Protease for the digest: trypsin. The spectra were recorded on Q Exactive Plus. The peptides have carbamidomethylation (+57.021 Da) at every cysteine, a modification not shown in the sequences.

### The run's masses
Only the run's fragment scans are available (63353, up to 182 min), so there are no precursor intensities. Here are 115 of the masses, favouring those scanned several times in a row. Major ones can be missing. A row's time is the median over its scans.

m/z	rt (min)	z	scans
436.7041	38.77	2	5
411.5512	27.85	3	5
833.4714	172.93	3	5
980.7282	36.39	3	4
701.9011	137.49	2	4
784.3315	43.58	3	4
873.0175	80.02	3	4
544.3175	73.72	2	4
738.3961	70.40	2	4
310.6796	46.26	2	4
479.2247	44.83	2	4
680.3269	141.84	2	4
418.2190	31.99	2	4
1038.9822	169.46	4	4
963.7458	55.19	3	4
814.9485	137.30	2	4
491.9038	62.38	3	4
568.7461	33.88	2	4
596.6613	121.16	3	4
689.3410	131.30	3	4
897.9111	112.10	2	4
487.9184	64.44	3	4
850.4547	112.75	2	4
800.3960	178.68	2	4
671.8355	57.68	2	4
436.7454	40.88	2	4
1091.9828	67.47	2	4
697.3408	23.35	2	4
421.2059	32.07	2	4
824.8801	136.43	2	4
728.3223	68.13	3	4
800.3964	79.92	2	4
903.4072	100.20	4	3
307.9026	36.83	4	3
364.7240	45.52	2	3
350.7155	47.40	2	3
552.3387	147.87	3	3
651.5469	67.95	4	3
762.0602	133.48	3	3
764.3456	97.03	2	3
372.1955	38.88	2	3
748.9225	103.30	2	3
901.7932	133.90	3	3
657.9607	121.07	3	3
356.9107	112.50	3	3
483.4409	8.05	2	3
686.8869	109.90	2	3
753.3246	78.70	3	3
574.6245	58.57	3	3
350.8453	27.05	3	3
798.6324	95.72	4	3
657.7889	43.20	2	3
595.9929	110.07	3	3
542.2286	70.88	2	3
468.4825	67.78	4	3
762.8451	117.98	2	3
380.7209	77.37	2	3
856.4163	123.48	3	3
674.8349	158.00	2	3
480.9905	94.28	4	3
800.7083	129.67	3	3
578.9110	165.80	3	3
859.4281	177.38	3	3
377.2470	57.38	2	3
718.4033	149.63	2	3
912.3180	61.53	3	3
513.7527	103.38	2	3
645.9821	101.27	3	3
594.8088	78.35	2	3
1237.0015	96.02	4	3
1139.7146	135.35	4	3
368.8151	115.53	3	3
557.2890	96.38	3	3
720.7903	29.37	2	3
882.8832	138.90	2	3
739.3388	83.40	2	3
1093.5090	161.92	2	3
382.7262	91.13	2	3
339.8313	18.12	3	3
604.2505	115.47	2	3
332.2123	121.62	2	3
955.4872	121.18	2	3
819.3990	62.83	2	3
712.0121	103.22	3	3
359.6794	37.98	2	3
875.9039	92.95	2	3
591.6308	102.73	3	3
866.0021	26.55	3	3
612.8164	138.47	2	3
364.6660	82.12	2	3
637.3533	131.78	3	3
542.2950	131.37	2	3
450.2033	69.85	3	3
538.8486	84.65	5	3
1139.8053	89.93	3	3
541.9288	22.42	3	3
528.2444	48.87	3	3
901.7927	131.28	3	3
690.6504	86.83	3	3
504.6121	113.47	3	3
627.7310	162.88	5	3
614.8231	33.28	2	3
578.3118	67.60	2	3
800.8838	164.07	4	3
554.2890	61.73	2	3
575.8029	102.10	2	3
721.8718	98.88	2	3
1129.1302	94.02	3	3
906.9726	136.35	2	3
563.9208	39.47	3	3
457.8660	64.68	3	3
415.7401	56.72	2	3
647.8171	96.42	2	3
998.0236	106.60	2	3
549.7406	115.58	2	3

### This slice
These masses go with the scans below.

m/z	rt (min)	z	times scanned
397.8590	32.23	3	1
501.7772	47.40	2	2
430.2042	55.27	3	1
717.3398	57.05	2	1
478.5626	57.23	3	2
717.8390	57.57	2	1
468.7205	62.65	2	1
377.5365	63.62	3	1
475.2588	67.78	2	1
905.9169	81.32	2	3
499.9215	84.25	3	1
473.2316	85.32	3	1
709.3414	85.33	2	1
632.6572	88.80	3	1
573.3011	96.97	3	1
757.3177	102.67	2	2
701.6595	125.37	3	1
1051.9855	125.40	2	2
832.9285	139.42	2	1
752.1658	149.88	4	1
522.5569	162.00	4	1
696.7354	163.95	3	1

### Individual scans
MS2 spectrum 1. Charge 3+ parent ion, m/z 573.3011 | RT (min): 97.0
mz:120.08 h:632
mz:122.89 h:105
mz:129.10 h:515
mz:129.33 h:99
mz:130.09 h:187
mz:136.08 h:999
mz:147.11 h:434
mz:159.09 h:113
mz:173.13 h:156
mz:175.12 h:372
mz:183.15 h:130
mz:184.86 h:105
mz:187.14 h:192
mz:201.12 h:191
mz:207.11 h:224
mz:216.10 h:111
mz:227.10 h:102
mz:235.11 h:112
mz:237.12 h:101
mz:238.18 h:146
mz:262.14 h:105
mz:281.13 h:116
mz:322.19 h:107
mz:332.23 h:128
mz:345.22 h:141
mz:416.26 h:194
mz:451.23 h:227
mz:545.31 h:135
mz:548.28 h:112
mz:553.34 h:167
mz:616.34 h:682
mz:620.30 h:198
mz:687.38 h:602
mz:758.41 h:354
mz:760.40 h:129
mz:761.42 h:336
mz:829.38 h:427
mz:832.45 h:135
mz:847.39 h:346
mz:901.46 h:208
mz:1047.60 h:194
Possible peptides:
#1 AHLEPPDSLAAAEAGIR (99%)
Fragment annotation: 175.12 = y1; 322.19 = b3; 345.22 = y3; 416.26 = y4; 451.23 = b4; 545.31 = y5; 548.28 = b5; 616.34 = y6; 687.38 = y7; 758.41 = y8; 829.38 = b8-H2O; 847.39 = b8

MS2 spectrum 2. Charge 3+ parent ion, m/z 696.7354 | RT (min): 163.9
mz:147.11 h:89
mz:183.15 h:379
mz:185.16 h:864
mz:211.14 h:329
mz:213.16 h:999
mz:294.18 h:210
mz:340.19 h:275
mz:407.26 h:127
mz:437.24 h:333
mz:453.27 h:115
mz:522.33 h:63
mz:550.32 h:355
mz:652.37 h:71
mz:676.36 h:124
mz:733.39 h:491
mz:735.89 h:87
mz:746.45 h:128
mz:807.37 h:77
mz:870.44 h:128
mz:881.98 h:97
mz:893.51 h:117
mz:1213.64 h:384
Possible peptides:
#1 LVLPPLELPVFHGPGN(+0.98)LFK (95%)
Fragment annotation: 147.11 = y1; 183.15 = internal-LP-CO; 185.16 = a2; 211.14 = internal-LP; 213.16 = b2; 294.18 = y2; 340.19 = internal-PLE; 407.26 = y3; 437.24 = internal-PPLE; 453.27 = internal-PLEL; 550.32 = internal-PPLEL; 676.36 = y6; 733.39 = y7; 746.45 = b14-H2O++; 870.44 = y8; 881.98 = y16++; 1213.64 = y11

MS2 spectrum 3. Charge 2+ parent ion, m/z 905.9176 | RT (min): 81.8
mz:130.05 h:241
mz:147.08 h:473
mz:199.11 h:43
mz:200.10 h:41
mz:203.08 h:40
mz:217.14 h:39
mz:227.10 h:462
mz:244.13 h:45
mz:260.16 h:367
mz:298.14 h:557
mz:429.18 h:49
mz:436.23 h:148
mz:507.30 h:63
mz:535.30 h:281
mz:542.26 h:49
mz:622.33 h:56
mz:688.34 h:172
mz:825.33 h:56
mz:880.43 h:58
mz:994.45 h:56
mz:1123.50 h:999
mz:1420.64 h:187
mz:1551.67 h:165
Possible peptides:
#1 AQVHVSEEGGEPEAMLQ (99%)
Fragment annotation: 130.05 = y1-NH3; 147.08 = y1; 199.11 = internal-EP-CO; 200.10 = b2; 203.08 = internal-AM; 227.10 = internal-EP; 260.16 = y2; 298.14 = internal-PEA; 429.18 = internal-PEAM; 436.23 = b4; 507.30 = a5; 535.30 = b5; 542.26 = internal-PEAML; 622.33 = b6; 688.34 = y6; 880.43 = b8; 994.45 = b10; 1123.50 = b11; 1420.64 = b14; 1551.67 = b15

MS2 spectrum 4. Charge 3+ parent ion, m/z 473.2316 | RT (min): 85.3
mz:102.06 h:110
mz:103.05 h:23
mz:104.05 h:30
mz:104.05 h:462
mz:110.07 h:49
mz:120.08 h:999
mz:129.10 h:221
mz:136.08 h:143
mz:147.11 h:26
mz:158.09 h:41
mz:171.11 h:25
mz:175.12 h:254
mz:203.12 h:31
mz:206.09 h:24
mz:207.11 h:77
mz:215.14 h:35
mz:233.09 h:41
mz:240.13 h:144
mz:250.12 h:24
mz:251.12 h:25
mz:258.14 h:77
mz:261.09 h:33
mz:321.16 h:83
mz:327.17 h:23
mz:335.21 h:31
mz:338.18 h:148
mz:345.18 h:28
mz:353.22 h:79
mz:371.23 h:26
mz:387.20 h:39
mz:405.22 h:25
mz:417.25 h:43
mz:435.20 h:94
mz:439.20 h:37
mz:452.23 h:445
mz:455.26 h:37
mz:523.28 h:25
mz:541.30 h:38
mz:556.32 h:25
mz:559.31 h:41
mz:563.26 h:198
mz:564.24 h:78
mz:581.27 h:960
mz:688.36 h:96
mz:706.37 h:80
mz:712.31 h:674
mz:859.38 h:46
Possible peptides:
#1 EKITSFMENYR (99%)
Fragment annotation: 102.06 = a1; 104.05 = immonium M; 120.08 = immonium F; 136.08 = immonium Y; 158.09 = y1-NH3; 175.12 = y1; 215.14 = internal-IT; 233.09 = internal-ME-CO; 240.13 = b2-H2O; 258.14 = b2; 261.09 = internal-ME; 321.16 = y2-NH3; 338.18 = y2; 345.18 = b6-NH3++; 353.22 = b3-H2O; 371.23 = b3; 435.20 = y3-NH3; 452.23 = y3; 541.30 = b5-H2O; 559.31 = b5; 563.26 = y4-H2O; 564.24 = y4-NH3; 581.27 = y4; 688.36 = b6-H2O; 706.37 = b6; 712.31 = y5; 859.38 = y6

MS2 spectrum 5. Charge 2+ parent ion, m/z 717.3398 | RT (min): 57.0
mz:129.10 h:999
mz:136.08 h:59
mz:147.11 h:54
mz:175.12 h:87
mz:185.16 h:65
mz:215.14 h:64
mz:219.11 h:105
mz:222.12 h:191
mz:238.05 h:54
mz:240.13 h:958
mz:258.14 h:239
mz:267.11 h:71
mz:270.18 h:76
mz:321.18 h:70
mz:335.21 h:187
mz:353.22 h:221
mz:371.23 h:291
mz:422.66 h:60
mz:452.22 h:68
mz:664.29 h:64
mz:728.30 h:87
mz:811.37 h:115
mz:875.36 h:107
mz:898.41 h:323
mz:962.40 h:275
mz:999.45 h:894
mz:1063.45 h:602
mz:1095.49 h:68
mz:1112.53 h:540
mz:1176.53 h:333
Relative to scan 4, this peptide measures about 15.99 Da heavier. The peaks in common include that scan's b2, b3, y1 and y3. Shifted by that mass: scan 4's y5 to 728.30, y6 to 875.36.
Possible peptides:
#1 EKITSFM(+15.99)ENYR (99%)
Fragment annotation: 136.08 = immonium Y; 175.12 = y1; 215.14 = internal-IT; 240.13 = b2-H2O; 258.14 = b2; 353.22 = b3-H2O; 371.23 = b3; 452.22 = y3; 728.30 = y5; 811.37 = y6-CH4SO; 875.36 = y6; 962.40 = y7; 999.45 = y8-CH4SO; 1063.45 = y8; 1112.53 = y9-CH4SO; 1176.53 = y9

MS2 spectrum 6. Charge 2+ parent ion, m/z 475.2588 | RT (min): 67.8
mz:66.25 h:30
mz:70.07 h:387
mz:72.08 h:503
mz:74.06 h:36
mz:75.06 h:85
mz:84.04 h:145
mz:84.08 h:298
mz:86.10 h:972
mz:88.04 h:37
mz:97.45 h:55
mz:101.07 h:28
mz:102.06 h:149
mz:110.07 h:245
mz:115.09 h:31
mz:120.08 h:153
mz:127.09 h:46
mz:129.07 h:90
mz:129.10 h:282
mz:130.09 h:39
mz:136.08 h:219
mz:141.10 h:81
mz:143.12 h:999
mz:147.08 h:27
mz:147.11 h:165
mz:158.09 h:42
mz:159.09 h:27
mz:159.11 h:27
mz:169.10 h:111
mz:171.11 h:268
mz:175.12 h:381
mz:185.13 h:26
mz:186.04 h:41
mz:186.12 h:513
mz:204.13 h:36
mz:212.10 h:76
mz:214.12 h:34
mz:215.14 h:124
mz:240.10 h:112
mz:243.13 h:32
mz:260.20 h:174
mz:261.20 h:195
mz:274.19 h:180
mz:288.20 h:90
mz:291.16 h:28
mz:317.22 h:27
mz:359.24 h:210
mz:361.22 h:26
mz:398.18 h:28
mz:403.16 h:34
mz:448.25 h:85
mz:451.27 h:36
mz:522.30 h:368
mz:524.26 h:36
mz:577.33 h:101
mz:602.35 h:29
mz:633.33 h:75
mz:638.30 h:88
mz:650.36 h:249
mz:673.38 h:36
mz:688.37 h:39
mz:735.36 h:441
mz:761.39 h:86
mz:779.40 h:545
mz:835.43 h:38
Possible peptides:
#1 GIEQYAIR (99%)
Fragment annotation: 84.04 = immonium E-H2O; 86.10 = immonium L/I; 101.07 = immonium Q; 102.06 = immonium E; 136.08 = immonium Y; 143.12 = a2; 158.09 = y1-NH3; 171.11 = b2; 175.12 = y1; 185.13 = internal-AI; 215.14 = internal-IE-CO; 243.13 = internal-IE; 288.20 = y2; 359.24 = y3; 522.30 = y4; 633.33 = y5-NH3; 650.36 = y5; 761.39 = y6-H2O; 779.40 = y6

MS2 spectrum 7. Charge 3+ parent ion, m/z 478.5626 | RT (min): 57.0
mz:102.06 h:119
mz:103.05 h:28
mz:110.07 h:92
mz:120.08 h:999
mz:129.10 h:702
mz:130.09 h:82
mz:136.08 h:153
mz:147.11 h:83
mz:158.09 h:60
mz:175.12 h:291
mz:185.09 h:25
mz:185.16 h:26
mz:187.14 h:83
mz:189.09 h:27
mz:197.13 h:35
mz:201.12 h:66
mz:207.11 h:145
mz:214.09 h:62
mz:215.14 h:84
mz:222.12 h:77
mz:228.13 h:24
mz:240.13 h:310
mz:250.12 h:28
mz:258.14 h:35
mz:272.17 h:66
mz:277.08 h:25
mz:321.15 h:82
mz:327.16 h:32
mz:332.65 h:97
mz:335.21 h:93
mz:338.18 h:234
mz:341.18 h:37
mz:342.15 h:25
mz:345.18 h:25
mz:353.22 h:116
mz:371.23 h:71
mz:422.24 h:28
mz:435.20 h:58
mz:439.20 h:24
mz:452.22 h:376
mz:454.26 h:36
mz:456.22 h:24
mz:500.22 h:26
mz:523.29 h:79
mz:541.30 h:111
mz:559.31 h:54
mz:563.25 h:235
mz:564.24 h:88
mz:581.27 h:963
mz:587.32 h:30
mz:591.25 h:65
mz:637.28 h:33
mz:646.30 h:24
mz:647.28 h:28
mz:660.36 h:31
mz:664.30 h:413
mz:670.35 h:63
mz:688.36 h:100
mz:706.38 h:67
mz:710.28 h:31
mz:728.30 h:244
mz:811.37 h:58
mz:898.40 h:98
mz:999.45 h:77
Same neutral mass as scan 5, at another charge and at about the same time. Shared peaks include scan 5's b2, b3, y1, y3 and y5.
Possible peptides:
#1 EKITSFM(+15.99)ENYR (99%)
Fragment annotation: 102.06 = a1; 120.08 = immonium F; 136.08 = immonium Y; 158.09 = y1-NH3; 175.12 = y1; 187.14 = internal-IT-CO; 189.09 = internal-TS; 197.13 = internal-IT-H2O; 215.14 = internal-IT; 240.13 = b2-H2O; 258.14 = b2; 277.08 = internal-M(+15.99)E; 321.15 = y2-NH3; 338.18 = y2; 345.18 = b6-NH3++; 353.22 = b3-H2O; 371.23 = b3; 435.20 = y3-NH3; 452.22 = y3; 454.26 = b4-H2O; 541.30 = b5-H2O; 559.31 = b5; 563.25 = y4-H2O; 564.24 = y4-NH3; 581.27 = y4; 664.30 = y5-CH4SO; 688.36 = b6-H2O; 706.38 = b6; 728.30 = y5; 811.37 = y6-CH4SO; 898.40 = y7-CH4SO; 999.45 = y8-CH4SO

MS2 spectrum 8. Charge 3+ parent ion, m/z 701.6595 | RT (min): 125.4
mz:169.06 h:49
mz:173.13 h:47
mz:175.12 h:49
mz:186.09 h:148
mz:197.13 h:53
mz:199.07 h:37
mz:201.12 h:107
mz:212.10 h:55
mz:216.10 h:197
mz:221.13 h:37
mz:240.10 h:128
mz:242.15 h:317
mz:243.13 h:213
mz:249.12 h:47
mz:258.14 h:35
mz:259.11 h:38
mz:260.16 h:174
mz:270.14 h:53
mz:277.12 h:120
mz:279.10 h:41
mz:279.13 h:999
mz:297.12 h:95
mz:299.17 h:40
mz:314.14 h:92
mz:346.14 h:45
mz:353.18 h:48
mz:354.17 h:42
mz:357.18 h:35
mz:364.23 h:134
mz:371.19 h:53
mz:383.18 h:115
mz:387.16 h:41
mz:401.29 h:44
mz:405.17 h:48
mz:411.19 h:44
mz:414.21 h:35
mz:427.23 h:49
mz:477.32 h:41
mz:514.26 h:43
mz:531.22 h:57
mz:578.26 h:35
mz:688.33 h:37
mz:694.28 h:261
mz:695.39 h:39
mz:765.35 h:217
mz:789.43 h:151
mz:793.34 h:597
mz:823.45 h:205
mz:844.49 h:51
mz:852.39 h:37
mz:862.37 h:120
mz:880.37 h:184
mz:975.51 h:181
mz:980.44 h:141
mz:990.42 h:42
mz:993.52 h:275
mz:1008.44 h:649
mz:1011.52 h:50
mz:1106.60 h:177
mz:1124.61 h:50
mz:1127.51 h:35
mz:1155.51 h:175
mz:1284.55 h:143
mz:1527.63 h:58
Possible peptides:
#1 DSGRDYVSQFESSSLGQQL (90%)
Fragment annotation: 242.15 = y2-H2O; 243.13 = y2-NH3; 258.14 = internal-SLG; 260.16 = y2; 314.14 = internal-GQQ; 371.19 = y3-NH3; 387.16 = internal-QFE-H2O; 405.17 = internal-QFE; 427.23 = y4-H2O; 531.22 = b5; 578.26 = b10++; 694.28 = b6; 765.35 = a7; 793.34 = b7; 852.39 = a8; 862.37 = b8-H2O; 880.37 = b8; 980.44 = a9; 990.42 = b9-H2O; 1008.44 = b9; 1127.51 = a10; 1155.51 = b10; 1284.55 = b11; 1527.63 = b14-H2O

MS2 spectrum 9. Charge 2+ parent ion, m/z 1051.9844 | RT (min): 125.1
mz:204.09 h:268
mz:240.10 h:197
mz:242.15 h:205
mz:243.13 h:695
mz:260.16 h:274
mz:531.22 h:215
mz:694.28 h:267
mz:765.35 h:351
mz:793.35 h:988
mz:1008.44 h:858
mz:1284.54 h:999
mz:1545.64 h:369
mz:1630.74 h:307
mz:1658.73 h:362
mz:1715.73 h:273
The same neutral mass as scan 8, at another charge and at about the same time. The peaks in common include that scan's b5, b6, b7, b9, b11 and y2.
Possible peptides:
#1 DSGRDYVSQFESSSLGQQL (99%)
Fragment annotation: 242.15 = y2-H2O; 243.13 = y2-NH3; 260.16 = y2; 531.22 = b5; 694.28 = b6; 765.35 = a7; 793.35 = b7; 1008.44 = b9; 1284.54 = b11; 1545.64 = b14; 1630.74 = a15; 1658.73 = b15; 1715.73 = b16

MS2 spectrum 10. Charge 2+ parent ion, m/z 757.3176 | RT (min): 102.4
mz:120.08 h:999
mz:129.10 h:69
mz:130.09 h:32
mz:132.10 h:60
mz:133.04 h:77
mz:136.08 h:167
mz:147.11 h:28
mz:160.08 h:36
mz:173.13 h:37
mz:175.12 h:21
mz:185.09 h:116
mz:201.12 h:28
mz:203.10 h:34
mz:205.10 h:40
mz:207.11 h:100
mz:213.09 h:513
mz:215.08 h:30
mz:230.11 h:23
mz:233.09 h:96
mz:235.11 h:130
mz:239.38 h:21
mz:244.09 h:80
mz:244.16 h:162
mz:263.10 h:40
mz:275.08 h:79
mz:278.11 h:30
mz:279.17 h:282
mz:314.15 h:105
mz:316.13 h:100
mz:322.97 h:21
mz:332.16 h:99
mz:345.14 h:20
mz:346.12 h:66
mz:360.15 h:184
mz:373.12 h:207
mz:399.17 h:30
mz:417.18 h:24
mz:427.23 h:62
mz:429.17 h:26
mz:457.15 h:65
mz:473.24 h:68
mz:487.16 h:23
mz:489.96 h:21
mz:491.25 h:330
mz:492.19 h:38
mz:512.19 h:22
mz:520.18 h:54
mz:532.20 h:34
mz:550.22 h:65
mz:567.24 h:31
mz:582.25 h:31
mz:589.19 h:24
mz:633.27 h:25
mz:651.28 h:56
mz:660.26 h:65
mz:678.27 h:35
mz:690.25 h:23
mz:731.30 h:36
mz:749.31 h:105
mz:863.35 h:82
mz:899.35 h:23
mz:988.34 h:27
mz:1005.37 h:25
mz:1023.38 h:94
Possible peptides:
#1 MTTTDQANCPDFL (99%)
Fragment annotation: 120.08 = immonium F; 132.10 = y1; 133.04 = immonium C(cam); 185.09 = internal-PD-CO; 203.10 = internal-TT; 205.10 = a2; 213.09 = internal-PD; 215.08 = b2-H2O; 233.09 = b2; 235.11 = internal-DF-CO; 244.09 = internal-DQ; 263.10 = internal-DF; 275.08 = internal-NC; 279.17 = y2; 316.13 = b3-H2O; 345.14 = internal-TDQ; 346.12 = internal-ANC; 360.15 = internal-PDF; 373.12 = internal-CPD; 417.18 = b4-H2O; 429.17 = internal-DQAN; 473.24 = y4-H2O; 487.16 = internal-NCPD; 491.25 = y4; 532.20 = b5-H2O; 550.22 = b5; 633.27 = y5-H2O; 651.28 = y5; 660.26 = b6-H2O; 678.27 = b6; 731.30 = b7-H2O; 749.31 = b7; 863.35 = b8; 1005.37 = b9-H2O; 1023.38 = b9

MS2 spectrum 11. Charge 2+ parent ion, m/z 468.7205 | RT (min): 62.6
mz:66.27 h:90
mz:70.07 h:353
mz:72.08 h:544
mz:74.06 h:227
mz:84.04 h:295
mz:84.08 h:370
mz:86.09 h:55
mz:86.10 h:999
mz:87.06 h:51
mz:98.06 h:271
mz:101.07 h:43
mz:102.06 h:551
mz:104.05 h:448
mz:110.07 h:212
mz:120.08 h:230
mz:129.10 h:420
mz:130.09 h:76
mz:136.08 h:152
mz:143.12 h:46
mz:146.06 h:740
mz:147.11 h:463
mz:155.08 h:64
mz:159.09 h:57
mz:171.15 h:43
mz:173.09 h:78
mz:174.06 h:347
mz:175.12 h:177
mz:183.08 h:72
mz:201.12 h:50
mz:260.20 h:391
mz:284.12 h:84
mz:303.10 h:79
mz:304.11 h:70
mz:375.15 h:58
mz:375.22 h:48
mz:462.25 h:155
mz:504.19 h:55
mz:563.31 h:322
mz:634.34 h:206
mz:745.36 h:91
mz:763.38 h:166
Possible peptides:
#1 (+42.01)-MEATSDIK (99%)
Fragment annotation: 74.06 = immonium T; 84.04 = immonium E-H2O; 84.08 = immonium K-NH3; 86.10 = immonium L/I; 102.06 = immonium E; 104.05 = immonium M; 129.10 = y1-H2O; 130.09 = y1-NH3; 146.06 = a1; 147.11 = y1; 155.08 = internal-AT-H2O; 173.09 = internal-AT; 174.06 = b1; 260.20 = y2; 303.10 = b2; 304.11 = internal-TSD; 375.15 = internal-ATSD; 375.22 = y3; 462.25 = y4; 563.31 = y5; 634.34 = y6; 745.36 = y7-H2O; 763.38 = y7

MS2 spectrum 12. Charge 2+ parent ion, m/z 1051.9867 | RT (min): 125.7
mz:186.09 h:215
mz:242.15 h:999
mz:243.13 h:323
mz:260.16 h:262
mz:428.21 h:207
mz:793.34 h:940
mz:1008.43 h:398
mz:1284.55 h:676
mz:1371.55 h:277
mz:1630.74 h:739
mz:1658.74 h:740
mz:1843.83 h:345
The same neutral mass as scan 8, at another charge and at about the same time. Recurring here: that scan's b7, b9, b11 and y2.
Possible peptides:
#1 DSGRDYVSQFESSSLGQQL (90%)
Fragment annotation: 186.09 = internal-GQ; 242.15 = y2-H2O; 243.13 = y2-NH3; 260.16 = y2; 428.21 = y4-NH3; 793.34 = b7; 1008.43 = b9; 1284.55 = b11; 1630.74 = a15; 1658.74 = b15; 1843.83 = b17

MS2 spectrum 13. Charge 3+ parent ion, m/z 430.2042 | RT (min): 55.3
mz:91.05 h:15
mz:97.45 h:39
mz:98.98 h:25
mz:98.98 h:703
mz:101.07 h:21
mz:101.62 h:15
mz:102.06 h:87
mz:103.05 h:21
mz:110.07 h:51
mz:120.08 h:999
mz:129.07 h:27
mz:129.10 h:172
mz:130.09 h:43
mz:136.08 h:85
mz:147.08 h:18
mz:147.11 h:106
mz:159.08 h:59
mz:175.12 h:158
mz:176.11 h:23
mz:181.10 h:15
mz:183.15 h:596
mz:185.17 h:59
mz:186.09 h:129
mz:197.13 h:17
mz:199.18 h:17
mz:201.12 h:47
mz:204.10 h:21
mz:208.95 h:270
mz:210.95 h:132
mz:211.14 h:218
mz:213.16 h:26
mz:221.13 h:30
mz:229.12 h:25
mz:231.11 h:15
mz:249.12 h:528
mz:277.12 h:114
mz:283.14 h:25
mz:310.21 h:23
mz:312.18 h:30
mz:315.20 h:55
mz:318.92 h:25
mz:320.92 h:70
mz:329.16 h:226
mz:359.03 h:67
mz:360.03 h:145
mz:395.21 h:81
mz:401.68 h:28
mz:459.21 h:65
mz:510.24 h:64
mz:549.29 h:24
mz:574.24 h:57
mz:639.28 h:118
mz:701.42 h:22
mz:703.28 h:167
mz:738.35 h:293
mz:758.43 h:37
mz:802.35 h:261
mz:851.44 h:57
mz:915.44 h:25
Possible peptides:
#1 FEPIVEDM(+15.99)HR (99%)
Fragment annotation: 102.06 = immonium E; 110.07 = immonium H; 120.08 = immonium F; 175.12 = y1; 249.12 = a2; 277.12 = b2; 310.21 = internal-PIV; 312.18 = y2; 395.21 = y3-CH4SO; 401.68 = y6++; 459.21 = y3; 510.24 = y4-CH4SO; 574.24 = y4; 639.28 = y5-CH4SO; 703.28 = y5; 738.35 = y6-CH4SO; 802.35 = y6; 851.44 = y7-CH4SO; 915.44 = y7

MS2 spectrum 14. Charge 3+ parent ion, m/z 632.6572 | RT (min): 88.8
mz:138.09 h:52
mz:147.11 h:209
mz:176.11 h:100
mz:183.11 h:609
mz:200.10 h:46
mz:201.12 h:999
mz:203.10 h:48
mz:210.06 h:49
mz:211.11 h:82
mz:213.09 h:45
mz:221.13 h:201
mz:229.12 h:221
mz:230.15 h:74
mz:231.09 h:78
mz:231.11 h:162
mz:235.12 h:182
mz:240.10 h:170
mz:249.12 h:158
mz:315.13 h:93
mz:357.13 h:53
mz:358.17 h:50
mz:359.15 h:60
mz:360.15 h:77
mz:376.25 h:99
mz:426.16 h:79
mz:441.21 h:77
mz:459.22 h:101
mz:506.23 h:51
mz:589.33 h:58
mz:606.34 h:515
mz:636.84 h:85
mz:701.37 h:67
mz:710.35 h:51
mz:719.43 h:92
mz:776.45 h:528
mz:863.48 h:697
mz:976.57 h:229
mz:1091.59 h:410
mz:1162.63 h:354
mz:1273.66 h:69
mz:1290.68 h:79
Possible peptides:
#1 EVFTEQADLSGITETKK (99%)
Fragment annotation: 147.11 = y1; 200.10 = internal-QA; 201.12 = a2; 211.11 = b2-H2O; 221.13 = internal-FT-CO; 229.12 = b2; 230.15 = internal-TK; 231.11 = internal-FT-H2O; 249.12 = internal-FT; 315.13 = internal-QAD; 358.17 = b3-H2O; 359.15 = internal-TEQ; 376.25 = y3; 459.22 = b4-H2O; 606.34 = y5; 636.84 = y12-H2O++; 701.37 = y13-H2O++; 719.43 = y6; 776.45 = y7; 863.48 = y8; 976.57 = y9; 1091.59 = y10; 1162.63 = y11; 1273.66 = y12-NH3; 1290.68 = y12

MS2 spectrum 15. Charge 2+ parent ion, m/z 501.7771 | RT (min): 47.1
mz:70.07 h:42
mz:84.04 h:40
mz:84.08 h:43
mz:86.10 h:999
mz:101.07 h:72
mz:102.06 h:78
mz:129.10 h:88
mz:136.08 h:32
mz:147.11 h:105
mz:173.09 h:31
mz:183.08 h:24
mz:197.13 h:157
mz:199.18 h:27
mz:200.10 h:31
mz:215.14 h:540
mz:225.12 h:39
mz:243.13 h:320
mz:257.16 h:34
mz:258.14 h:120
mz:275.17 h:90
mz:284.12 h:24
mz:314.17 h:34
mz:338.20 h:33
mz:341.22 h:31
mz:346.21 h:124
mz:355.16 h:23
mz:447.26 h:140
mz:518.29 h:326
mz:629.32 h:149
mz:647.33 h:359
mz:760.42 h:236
Possible peptides:
#1 ELLEATAQK (99%)
Fragment annotation: 84.04 = immonium E-H2O; 84.08 = immonium K-NH3; 86.10 = immonium L/I; 101.07 = immonium Q; 102.06 = a1; 129.10 = y1-H2O; 147.11 = y1; 173.09 = internal-AT; 200.10 = internal-AQ; 215.14 = a2; 225.12 = b2-H2O; 243.13 = b2; 257.16 = y2-H2O; 258.14 = y2-NH3; 275.17 = y2; 314.17 = internal-LEA; 338.20 = b3-H2O; 346.21 = y3; 447.26 = y4; 518.29 = y5; 629.32 = y6-H2O; 647.33 = y6; 760.42 = y7

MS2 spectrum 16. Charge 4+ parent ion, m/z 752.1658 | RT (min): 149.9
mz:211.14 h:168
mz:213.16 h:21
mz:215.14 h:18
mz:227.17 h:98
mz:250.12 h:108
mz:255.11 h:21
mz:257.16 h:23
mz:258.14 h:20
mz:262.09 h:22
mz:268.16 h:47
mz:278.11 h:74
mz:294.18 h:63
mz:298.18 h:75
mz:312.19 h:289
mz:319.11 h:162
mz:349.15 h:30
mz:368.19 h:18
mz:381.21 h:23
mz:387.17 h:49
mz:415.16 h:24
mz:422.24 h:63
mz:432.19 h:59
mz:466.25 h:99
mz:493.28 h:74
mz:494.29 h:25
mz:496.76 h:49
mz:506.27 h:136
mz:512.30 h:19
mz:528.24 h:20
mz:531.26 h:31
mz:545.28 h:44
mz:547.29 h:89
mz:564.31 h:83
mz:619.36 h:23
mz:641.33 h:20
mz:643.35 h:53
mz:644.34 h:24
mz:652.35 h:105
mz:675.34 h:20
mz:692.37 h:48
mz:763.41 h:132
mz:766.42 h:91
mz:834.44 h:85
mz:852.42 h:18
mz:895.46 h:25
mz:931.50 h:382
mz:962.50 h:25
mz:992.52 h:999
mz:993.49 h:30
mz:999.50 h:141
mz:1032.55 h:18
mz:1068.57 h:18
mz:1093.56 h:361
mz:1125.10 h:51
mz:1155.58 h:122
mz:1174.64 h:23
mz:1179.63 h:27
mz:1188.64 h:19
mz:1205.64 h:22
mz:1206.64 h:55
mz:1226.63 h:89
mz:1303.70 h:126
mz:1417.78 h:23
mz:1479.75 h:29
Possible peptides:
#1 LLGNM(+15.99)IVIVLGHHLGKDFTPAAQAAFQK (99%)
Fragment annotation: 227.17 = b2; 257.16 = y2-H2O; 258.14 = y2-NH3; 319.11 = internal-GNM(+15.99); 368.19 = internal-PAAQ; 381.21 = b4-NH3; 422.24 = y3; 432.19 = internal-LGNM(+15.99); 466.25 = y9++; 493.28 = y4; 528.24 = b5-NH3; 545.28 = b5; 547.29 = y5-NH3; 564.31 = y5; 641.33 = b6-NH3; 675.34 = y6-NH3; 692.37 = y6; 763.41 = y7; 834.44 = y8; 931.50 = y9; 962.50 = y18++; 1032.55 = y10; 1068.57 = y20++; 1125.10 = y21++; 1174.64 = y22++; 1179.63 = y11; 1479.75 = y14

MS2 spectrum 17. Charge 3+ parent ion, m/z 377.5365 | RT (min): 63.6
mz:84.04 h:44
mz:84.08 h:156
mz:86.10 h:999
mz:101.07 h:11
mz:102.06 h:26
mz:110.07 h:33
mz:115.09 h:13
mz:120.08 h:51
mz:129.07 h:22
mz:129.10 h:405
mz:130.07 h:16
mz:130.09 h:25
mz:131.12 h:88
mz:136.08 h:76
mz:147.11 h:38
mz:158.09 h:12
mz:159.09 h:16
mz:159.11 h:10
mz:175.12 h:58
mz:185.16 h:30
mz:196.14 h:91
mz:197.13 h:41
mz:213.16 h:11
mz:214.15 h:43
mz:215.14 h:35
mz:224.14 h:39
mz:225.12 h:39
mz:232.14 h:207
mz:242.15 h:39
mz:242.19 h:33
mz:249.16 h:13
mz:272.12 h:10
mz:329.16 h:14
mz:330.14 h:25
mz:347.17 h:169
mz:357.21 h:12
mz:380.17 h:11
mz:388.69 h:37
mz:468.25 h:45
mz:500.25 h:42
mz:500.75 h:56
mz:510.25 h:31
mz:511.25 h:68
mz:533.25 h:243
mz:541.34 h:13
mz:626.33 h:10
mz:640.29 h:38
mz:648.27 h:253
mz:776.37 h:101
Possible peptides:
#1 IQLKDWN(+0.98)GR (99%)
Fragment annotation: 84.04 = immonium Q-NH3; 84.08 = immonium K-NH3; 86.10 = immonium L/I; 101.07 = immonium Q; 158.09 = y1-NH3; 159.09 = immonium W; 175.12 = y1; 214.15 = a2; 224.14 = b2-H2O; 225.12 = b2-NH3; 232.14 = y2; 242.15 = b2; 242.19 = internal-LK; 329.16 = y3-H2O; 330.14 = y3-NH3; 347.17 = y3; 357.21 = internal-LKD; 380.17 = y6-NH3++; 388.69 = y6++; 500.25 = y8-H2O++; 500.75 = y8-NH3++; 533.25 = y4; 648.27 = y5; 776.37 = y6

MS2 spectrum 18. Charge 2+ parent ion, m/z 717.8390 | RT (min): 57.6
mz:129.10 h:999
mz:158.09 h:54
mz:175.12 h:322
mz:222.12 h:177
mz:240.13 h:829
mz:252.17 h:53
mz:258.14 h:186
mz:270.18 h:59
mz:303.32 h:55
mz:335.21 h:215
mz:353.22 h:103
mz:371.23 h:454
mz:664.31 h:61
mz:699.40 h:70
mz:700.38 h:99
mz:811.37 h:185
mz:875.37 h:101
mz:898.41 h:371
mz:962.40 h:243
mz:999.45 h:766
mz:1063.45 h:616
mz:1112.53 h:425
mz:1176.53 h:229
Possible peptides:
#1 EKITSFM(+15.99)ENYR via the M+1 peak (99%)
Fragment annotation: 158.09 = y1-NH3; 175.12 = y1; 240.13 = b2-H2O; 258.14 = b2; 353.22 = b3-H2O; 371.23 = b3; 664.31 = y5-CH4SO; 811.37 = y6-CH4SO; 875.37 = y6; 898.41 = y7-CH4SO; 962.40 = y7; 999.45 = y8-CH4SO; 1063.45 = y8; 1112.53 = y9-CH4SO; 1176.53 = y9

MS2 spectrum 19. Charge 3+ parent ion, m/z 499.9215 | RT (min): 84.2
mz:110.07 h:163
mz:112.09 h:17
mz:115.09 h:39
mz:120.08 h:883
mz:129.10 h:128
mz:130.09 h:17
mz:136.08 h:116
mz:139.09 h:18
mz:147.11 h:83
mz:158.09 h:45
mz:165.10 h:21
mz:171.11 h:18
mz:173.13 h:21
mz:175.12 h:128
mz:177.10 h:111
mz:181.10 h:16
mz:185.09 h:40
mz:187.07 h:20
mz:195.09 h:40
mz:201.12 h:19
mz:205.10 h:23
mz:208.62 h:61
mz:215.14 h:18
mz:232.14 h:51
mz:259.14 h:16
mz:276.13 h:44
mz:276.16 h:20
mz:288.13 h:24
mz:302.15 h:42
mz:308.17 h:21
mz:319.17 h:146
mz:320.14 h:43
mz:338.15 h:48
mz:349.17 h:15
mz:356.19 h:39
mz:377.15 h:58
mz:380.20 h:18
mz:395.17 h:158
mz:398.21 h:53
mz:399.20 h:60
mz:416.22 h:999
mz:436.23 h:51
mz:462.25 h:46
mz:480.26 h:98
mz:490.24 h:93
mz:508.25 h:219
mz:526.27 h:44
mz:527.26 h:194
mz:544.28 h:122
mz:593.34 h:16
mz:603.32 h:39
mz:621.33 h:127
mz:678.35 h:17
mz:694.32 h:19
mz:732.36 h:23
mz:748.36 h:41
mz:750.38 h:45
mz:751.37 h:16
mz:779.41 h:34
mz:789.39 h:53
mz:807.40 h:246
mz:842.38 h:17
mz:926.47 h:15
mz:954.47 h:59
Possible peptides:
#1 EAHGILEGFQPSGR (99%)
Fragment annotation: 110.07 = immonium H; 112.09 = immonium R-NH3; 120.08 = immonium F; 158.09 = y1-NH3; 171.11 = internal-GI; 175.12 = y1; 177.10 = internal-GF-CO; 185.09 = internal-PS; 187.07 = internal-EG; 195.09 = internal-HG; 205.10 = internal-GF; 208.62 = y4++; 232.14 = y2; 276.13 = internal-FQ; 302.15 = y3-NH3; 308.17 = internal-HGI; 319.17 = y3; 320.14 = b3-H2O; 338.15 = b3; 377.15 = b4-H2O; 395.17 = b4; 398.21 = y4-H2O; 399.20 = y4-NH3; 416.22 = y4; 480.26 = a5; 490.24 = b5-H2O; 508.25 = b5; 526.27 = y5-H2O; 527.26 = y5-NH3; 544.28 = y5; 593.34 = a6; 603.32 = b6-H2O; 621.33 = b6; 732.36 = b7-H2O; 750.38 = b7; 789.39 = b8-H2O; 807.40 = b8; 926.47 = a9; 954.47 = b9

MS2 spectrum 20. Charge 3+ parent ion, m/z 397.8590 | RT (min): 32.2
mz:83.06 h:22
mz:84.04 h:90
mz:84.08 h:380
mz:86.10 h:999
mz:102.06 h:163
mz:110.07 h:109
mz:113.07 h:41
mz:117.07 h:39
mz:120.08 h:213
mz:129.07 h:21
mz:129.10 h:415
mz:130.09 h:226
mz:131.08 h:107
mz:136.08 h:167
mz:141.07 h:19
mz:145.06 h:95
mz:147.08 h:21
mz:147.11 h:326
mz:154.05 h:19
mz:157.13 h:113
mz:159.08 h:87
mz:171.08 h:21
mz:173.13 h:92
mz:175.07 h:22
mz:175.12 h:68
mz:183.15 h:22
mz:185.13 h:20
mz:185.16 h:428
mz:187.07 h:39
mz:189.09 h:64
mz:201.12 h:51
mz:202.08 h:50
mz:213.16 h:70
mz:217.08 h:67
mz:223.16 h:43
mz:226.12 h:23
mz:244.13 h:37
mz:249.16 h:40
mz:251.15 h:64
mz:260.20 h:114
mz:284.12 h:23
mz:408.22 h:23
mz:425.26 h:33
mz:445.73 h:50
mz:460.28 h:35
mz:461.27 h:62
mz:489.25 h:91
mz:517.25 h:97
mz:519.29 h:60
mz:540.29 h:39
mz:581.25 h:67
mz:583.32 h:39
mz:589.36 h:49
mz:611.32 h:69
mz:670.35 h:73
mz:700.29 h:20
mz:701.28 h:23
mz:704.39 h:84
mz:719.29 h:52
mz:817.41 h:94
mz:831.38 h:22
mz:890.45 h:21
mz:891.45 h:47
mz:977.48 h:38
Possible peptides:
#1 ASSEFSHEAVK (99%)
Fragment annotation: 84.04 = immonium E-H2O; 84.08 = immonium K-NH3; 102.06 = immonium E; 110.07 = immonium H; 120.08 = immonium F; 129.10 = y1-H2O; 130.09 = y1-NH3; 131.08 = a2; 141.07 = b2-H2O; 147.11 = y1; 159.08 = b2; 517.25 = y9++; 583.32 = y5; 670.35 = y6; 817.41 = y7

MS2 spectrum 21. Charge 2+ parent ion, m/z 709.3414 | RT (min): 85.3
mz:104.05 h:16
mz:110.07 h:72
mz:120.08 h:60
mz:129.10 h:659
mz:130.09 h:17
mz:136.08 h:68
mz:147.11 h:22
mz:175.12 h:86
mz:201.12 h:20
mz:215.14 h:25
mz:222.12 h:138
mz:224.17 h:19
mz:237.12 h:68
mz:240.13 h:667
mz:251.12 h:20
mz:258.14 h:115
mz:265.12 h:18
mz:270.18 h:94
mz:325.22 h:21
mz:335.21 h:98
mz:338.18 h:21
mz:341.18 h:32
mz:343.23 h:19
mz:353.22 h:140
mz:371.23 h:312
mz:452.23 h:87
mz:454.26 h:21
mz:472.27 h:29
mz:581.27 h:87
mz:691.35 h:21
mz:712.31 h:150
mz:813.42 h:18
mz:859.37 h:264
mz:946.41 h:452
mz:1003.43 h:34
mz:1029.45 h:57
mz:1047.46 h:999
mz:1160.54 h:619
The same neutral mass as scan 4, in a different charge state and at about the same time. Shared peaks include that scan's b2, b3, y1, y2, y3, y4, y5 and y6.
Possible peptides:
#1 EKITSFMENYR (99%)
Fragment annotation: 104.05 = immonium M; 120.08 = immonium F; 136.08 = immonium Y; 175.12 = y1; 215.14 = internal-IT; 240.13 = b2-H2O; 258.14 = b2; 338.18 = y2; 343.23 = a3; 353.22 = b3-H2O; 371.23 = b3; 452.23 = y3; 454.26 = b4-H2O; 472.27 = b4; 581.27 = y4; 712.31 = y5; 859.37 = y6; 946.41 = y7; 1029.45 = y8-H2O; 1047.46 = y8; 1160.54 = y9

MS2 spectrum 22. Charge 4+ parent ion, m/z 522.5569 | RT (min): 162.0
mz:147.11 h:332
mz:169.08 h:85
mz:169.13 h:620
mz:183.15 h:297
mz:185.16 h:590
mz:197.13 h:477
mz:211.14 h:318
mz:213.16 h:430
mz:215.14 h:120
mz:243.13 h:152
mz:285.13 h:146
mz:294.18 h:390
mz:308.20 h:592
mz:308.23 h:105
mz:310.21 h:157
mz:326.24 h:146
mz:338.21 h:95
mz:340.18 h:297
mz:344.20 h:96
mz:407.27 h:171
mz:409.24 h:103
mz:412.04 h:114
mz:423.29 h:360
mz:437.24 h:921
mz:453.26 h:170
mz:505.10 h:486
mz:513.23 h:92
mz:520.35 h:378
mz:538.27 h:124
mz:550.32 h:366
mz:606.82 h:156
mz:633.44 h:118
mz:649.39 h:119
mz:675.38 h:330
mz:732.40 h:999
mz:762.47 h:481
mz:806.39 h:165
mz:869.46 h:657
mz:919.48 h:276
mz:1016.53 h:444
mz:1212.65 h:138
Compared with scan 2, the neutral mass is about 0.99 Da lighter. The peaks in common include scan 2's b2, y1, y2 and y3. Moved by the same mass: that scan's y6 to 675.38, y7 to 732.40, y8 to 869.46, y11 to 1212.65.
Possible peptides:
#1 LVLPPLELPVFHGPGNLFK (99%)
Fragment annotation: 147.11 = y1; 169.13 = internal-PV-CO; 183.15 = internal-LP-CO; 185.16 = a2; 197.13 = internal-PV; 211.14 = internal-LP; 213.16 = b2; 215.14 = internal-LE-CO; 243.13 = internal-LE; 285.13 = internal-FH; 294.18 = y2; 308.20 = internal-LPP; 308.23 = b3-H2O; 310.21 = internal-VLP; 326.24 = b3; 340.18 = internal-PLE; 344.20 = internal-PVF; 407.27 = y3; 423.29 = b4; 437.24 = internal-PPLE; 520.35 = b5; 538.27 = internal-PVFHG; 550.32 = internal-PPLEL; 606.82 = y11++; 633.44 = b6; 649.39 = internal-PLELPV; 675.38 = y6; 732.40 = y7; 762.47 = b7; 869.46 = y8; 1016.53 = y9; 1212.65 = y11

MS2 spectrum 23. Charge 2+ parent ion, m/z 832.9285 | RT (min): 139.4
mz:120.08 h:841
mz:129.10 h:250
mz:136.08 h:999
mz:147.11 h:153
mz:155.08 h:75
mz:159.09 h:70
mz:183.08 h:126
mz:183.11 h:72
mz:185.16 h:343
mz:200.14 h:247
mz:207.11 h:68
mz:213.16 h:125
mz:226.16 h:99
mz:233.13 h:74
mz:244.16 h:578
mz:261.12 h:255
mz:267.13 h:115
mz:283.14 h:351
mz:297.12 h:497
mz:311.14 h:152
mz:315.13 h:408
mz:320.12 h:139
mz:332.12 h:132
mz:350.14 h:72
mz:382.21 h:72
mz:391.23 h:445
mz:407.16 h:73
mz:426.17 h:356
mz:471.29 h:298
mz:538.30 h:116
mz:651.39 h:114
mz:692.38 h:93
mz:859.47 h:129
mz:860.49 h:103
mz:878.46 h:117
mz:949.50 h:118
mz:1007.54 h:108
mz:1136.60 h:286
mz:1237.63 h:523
Possible peptides:
#1 EANLTEDQILFFPK (99%)
Fragment annotation: 120.08 = immonium F; 129.10 = y1-H2O; 147.11 = y1; 183.08 = b2-H2O; 226.16 = y2-H2O; 244.16 = y2; 297.12 = b3-H2O; 315.13 = b3; 391.23 = y3; 538.30 = y4; 651.39 = y5; 1007.54 = y8; 1136.60 = y9; 1237.63 = y10

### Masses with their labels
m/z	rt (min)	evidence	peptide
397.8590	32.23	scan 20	ASSEFSHEAVK
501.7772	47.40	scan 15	ELLEATAQK
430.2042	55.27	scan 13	FEPIVEDM(+15.99)HR
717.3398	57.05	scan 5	EKITSFM(+15.99)ENYR
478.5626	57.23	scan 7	EKITSFM(+15.99)ENYR
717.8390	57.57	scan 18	EKITSFM(+15.99)ENYR via the M+1 peak
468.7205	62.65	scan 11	(+42.01)-MEATSDIK
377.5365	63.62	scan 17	IQLKDWN(+0.98)GR
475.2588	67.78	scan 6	GIEQYAIR
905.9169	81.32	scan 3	AQVHVSEEGGEPEAMLQ
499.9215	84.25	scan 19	EAHGILEGFQPSGR
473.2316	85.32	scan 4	EKITSFMENYR
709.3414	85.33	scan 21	EKITSFMENYR
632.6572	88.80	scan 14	EVFTEQADLSGITETKK
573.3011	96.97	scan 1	AHLEPPDSLAAAEAGIR
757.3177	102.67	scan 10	MTTTDQANCPDFL
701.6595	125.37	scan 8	DSGRDYVSQFESSSLGQQL
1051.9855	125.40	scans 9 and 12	DSGRDYVSQFESSSLGQQL
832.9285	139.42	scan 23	EANLTEDQILFFPK
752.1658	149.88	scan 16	LLGNM(+15.99)IVIVLGHHLGKDFTPAAQAAFQK
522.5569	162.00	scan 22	LVLPPLELPVFHGPGNLFK
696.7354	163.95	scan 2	LVLPPLELPVFHGPGN(+0.98)LFK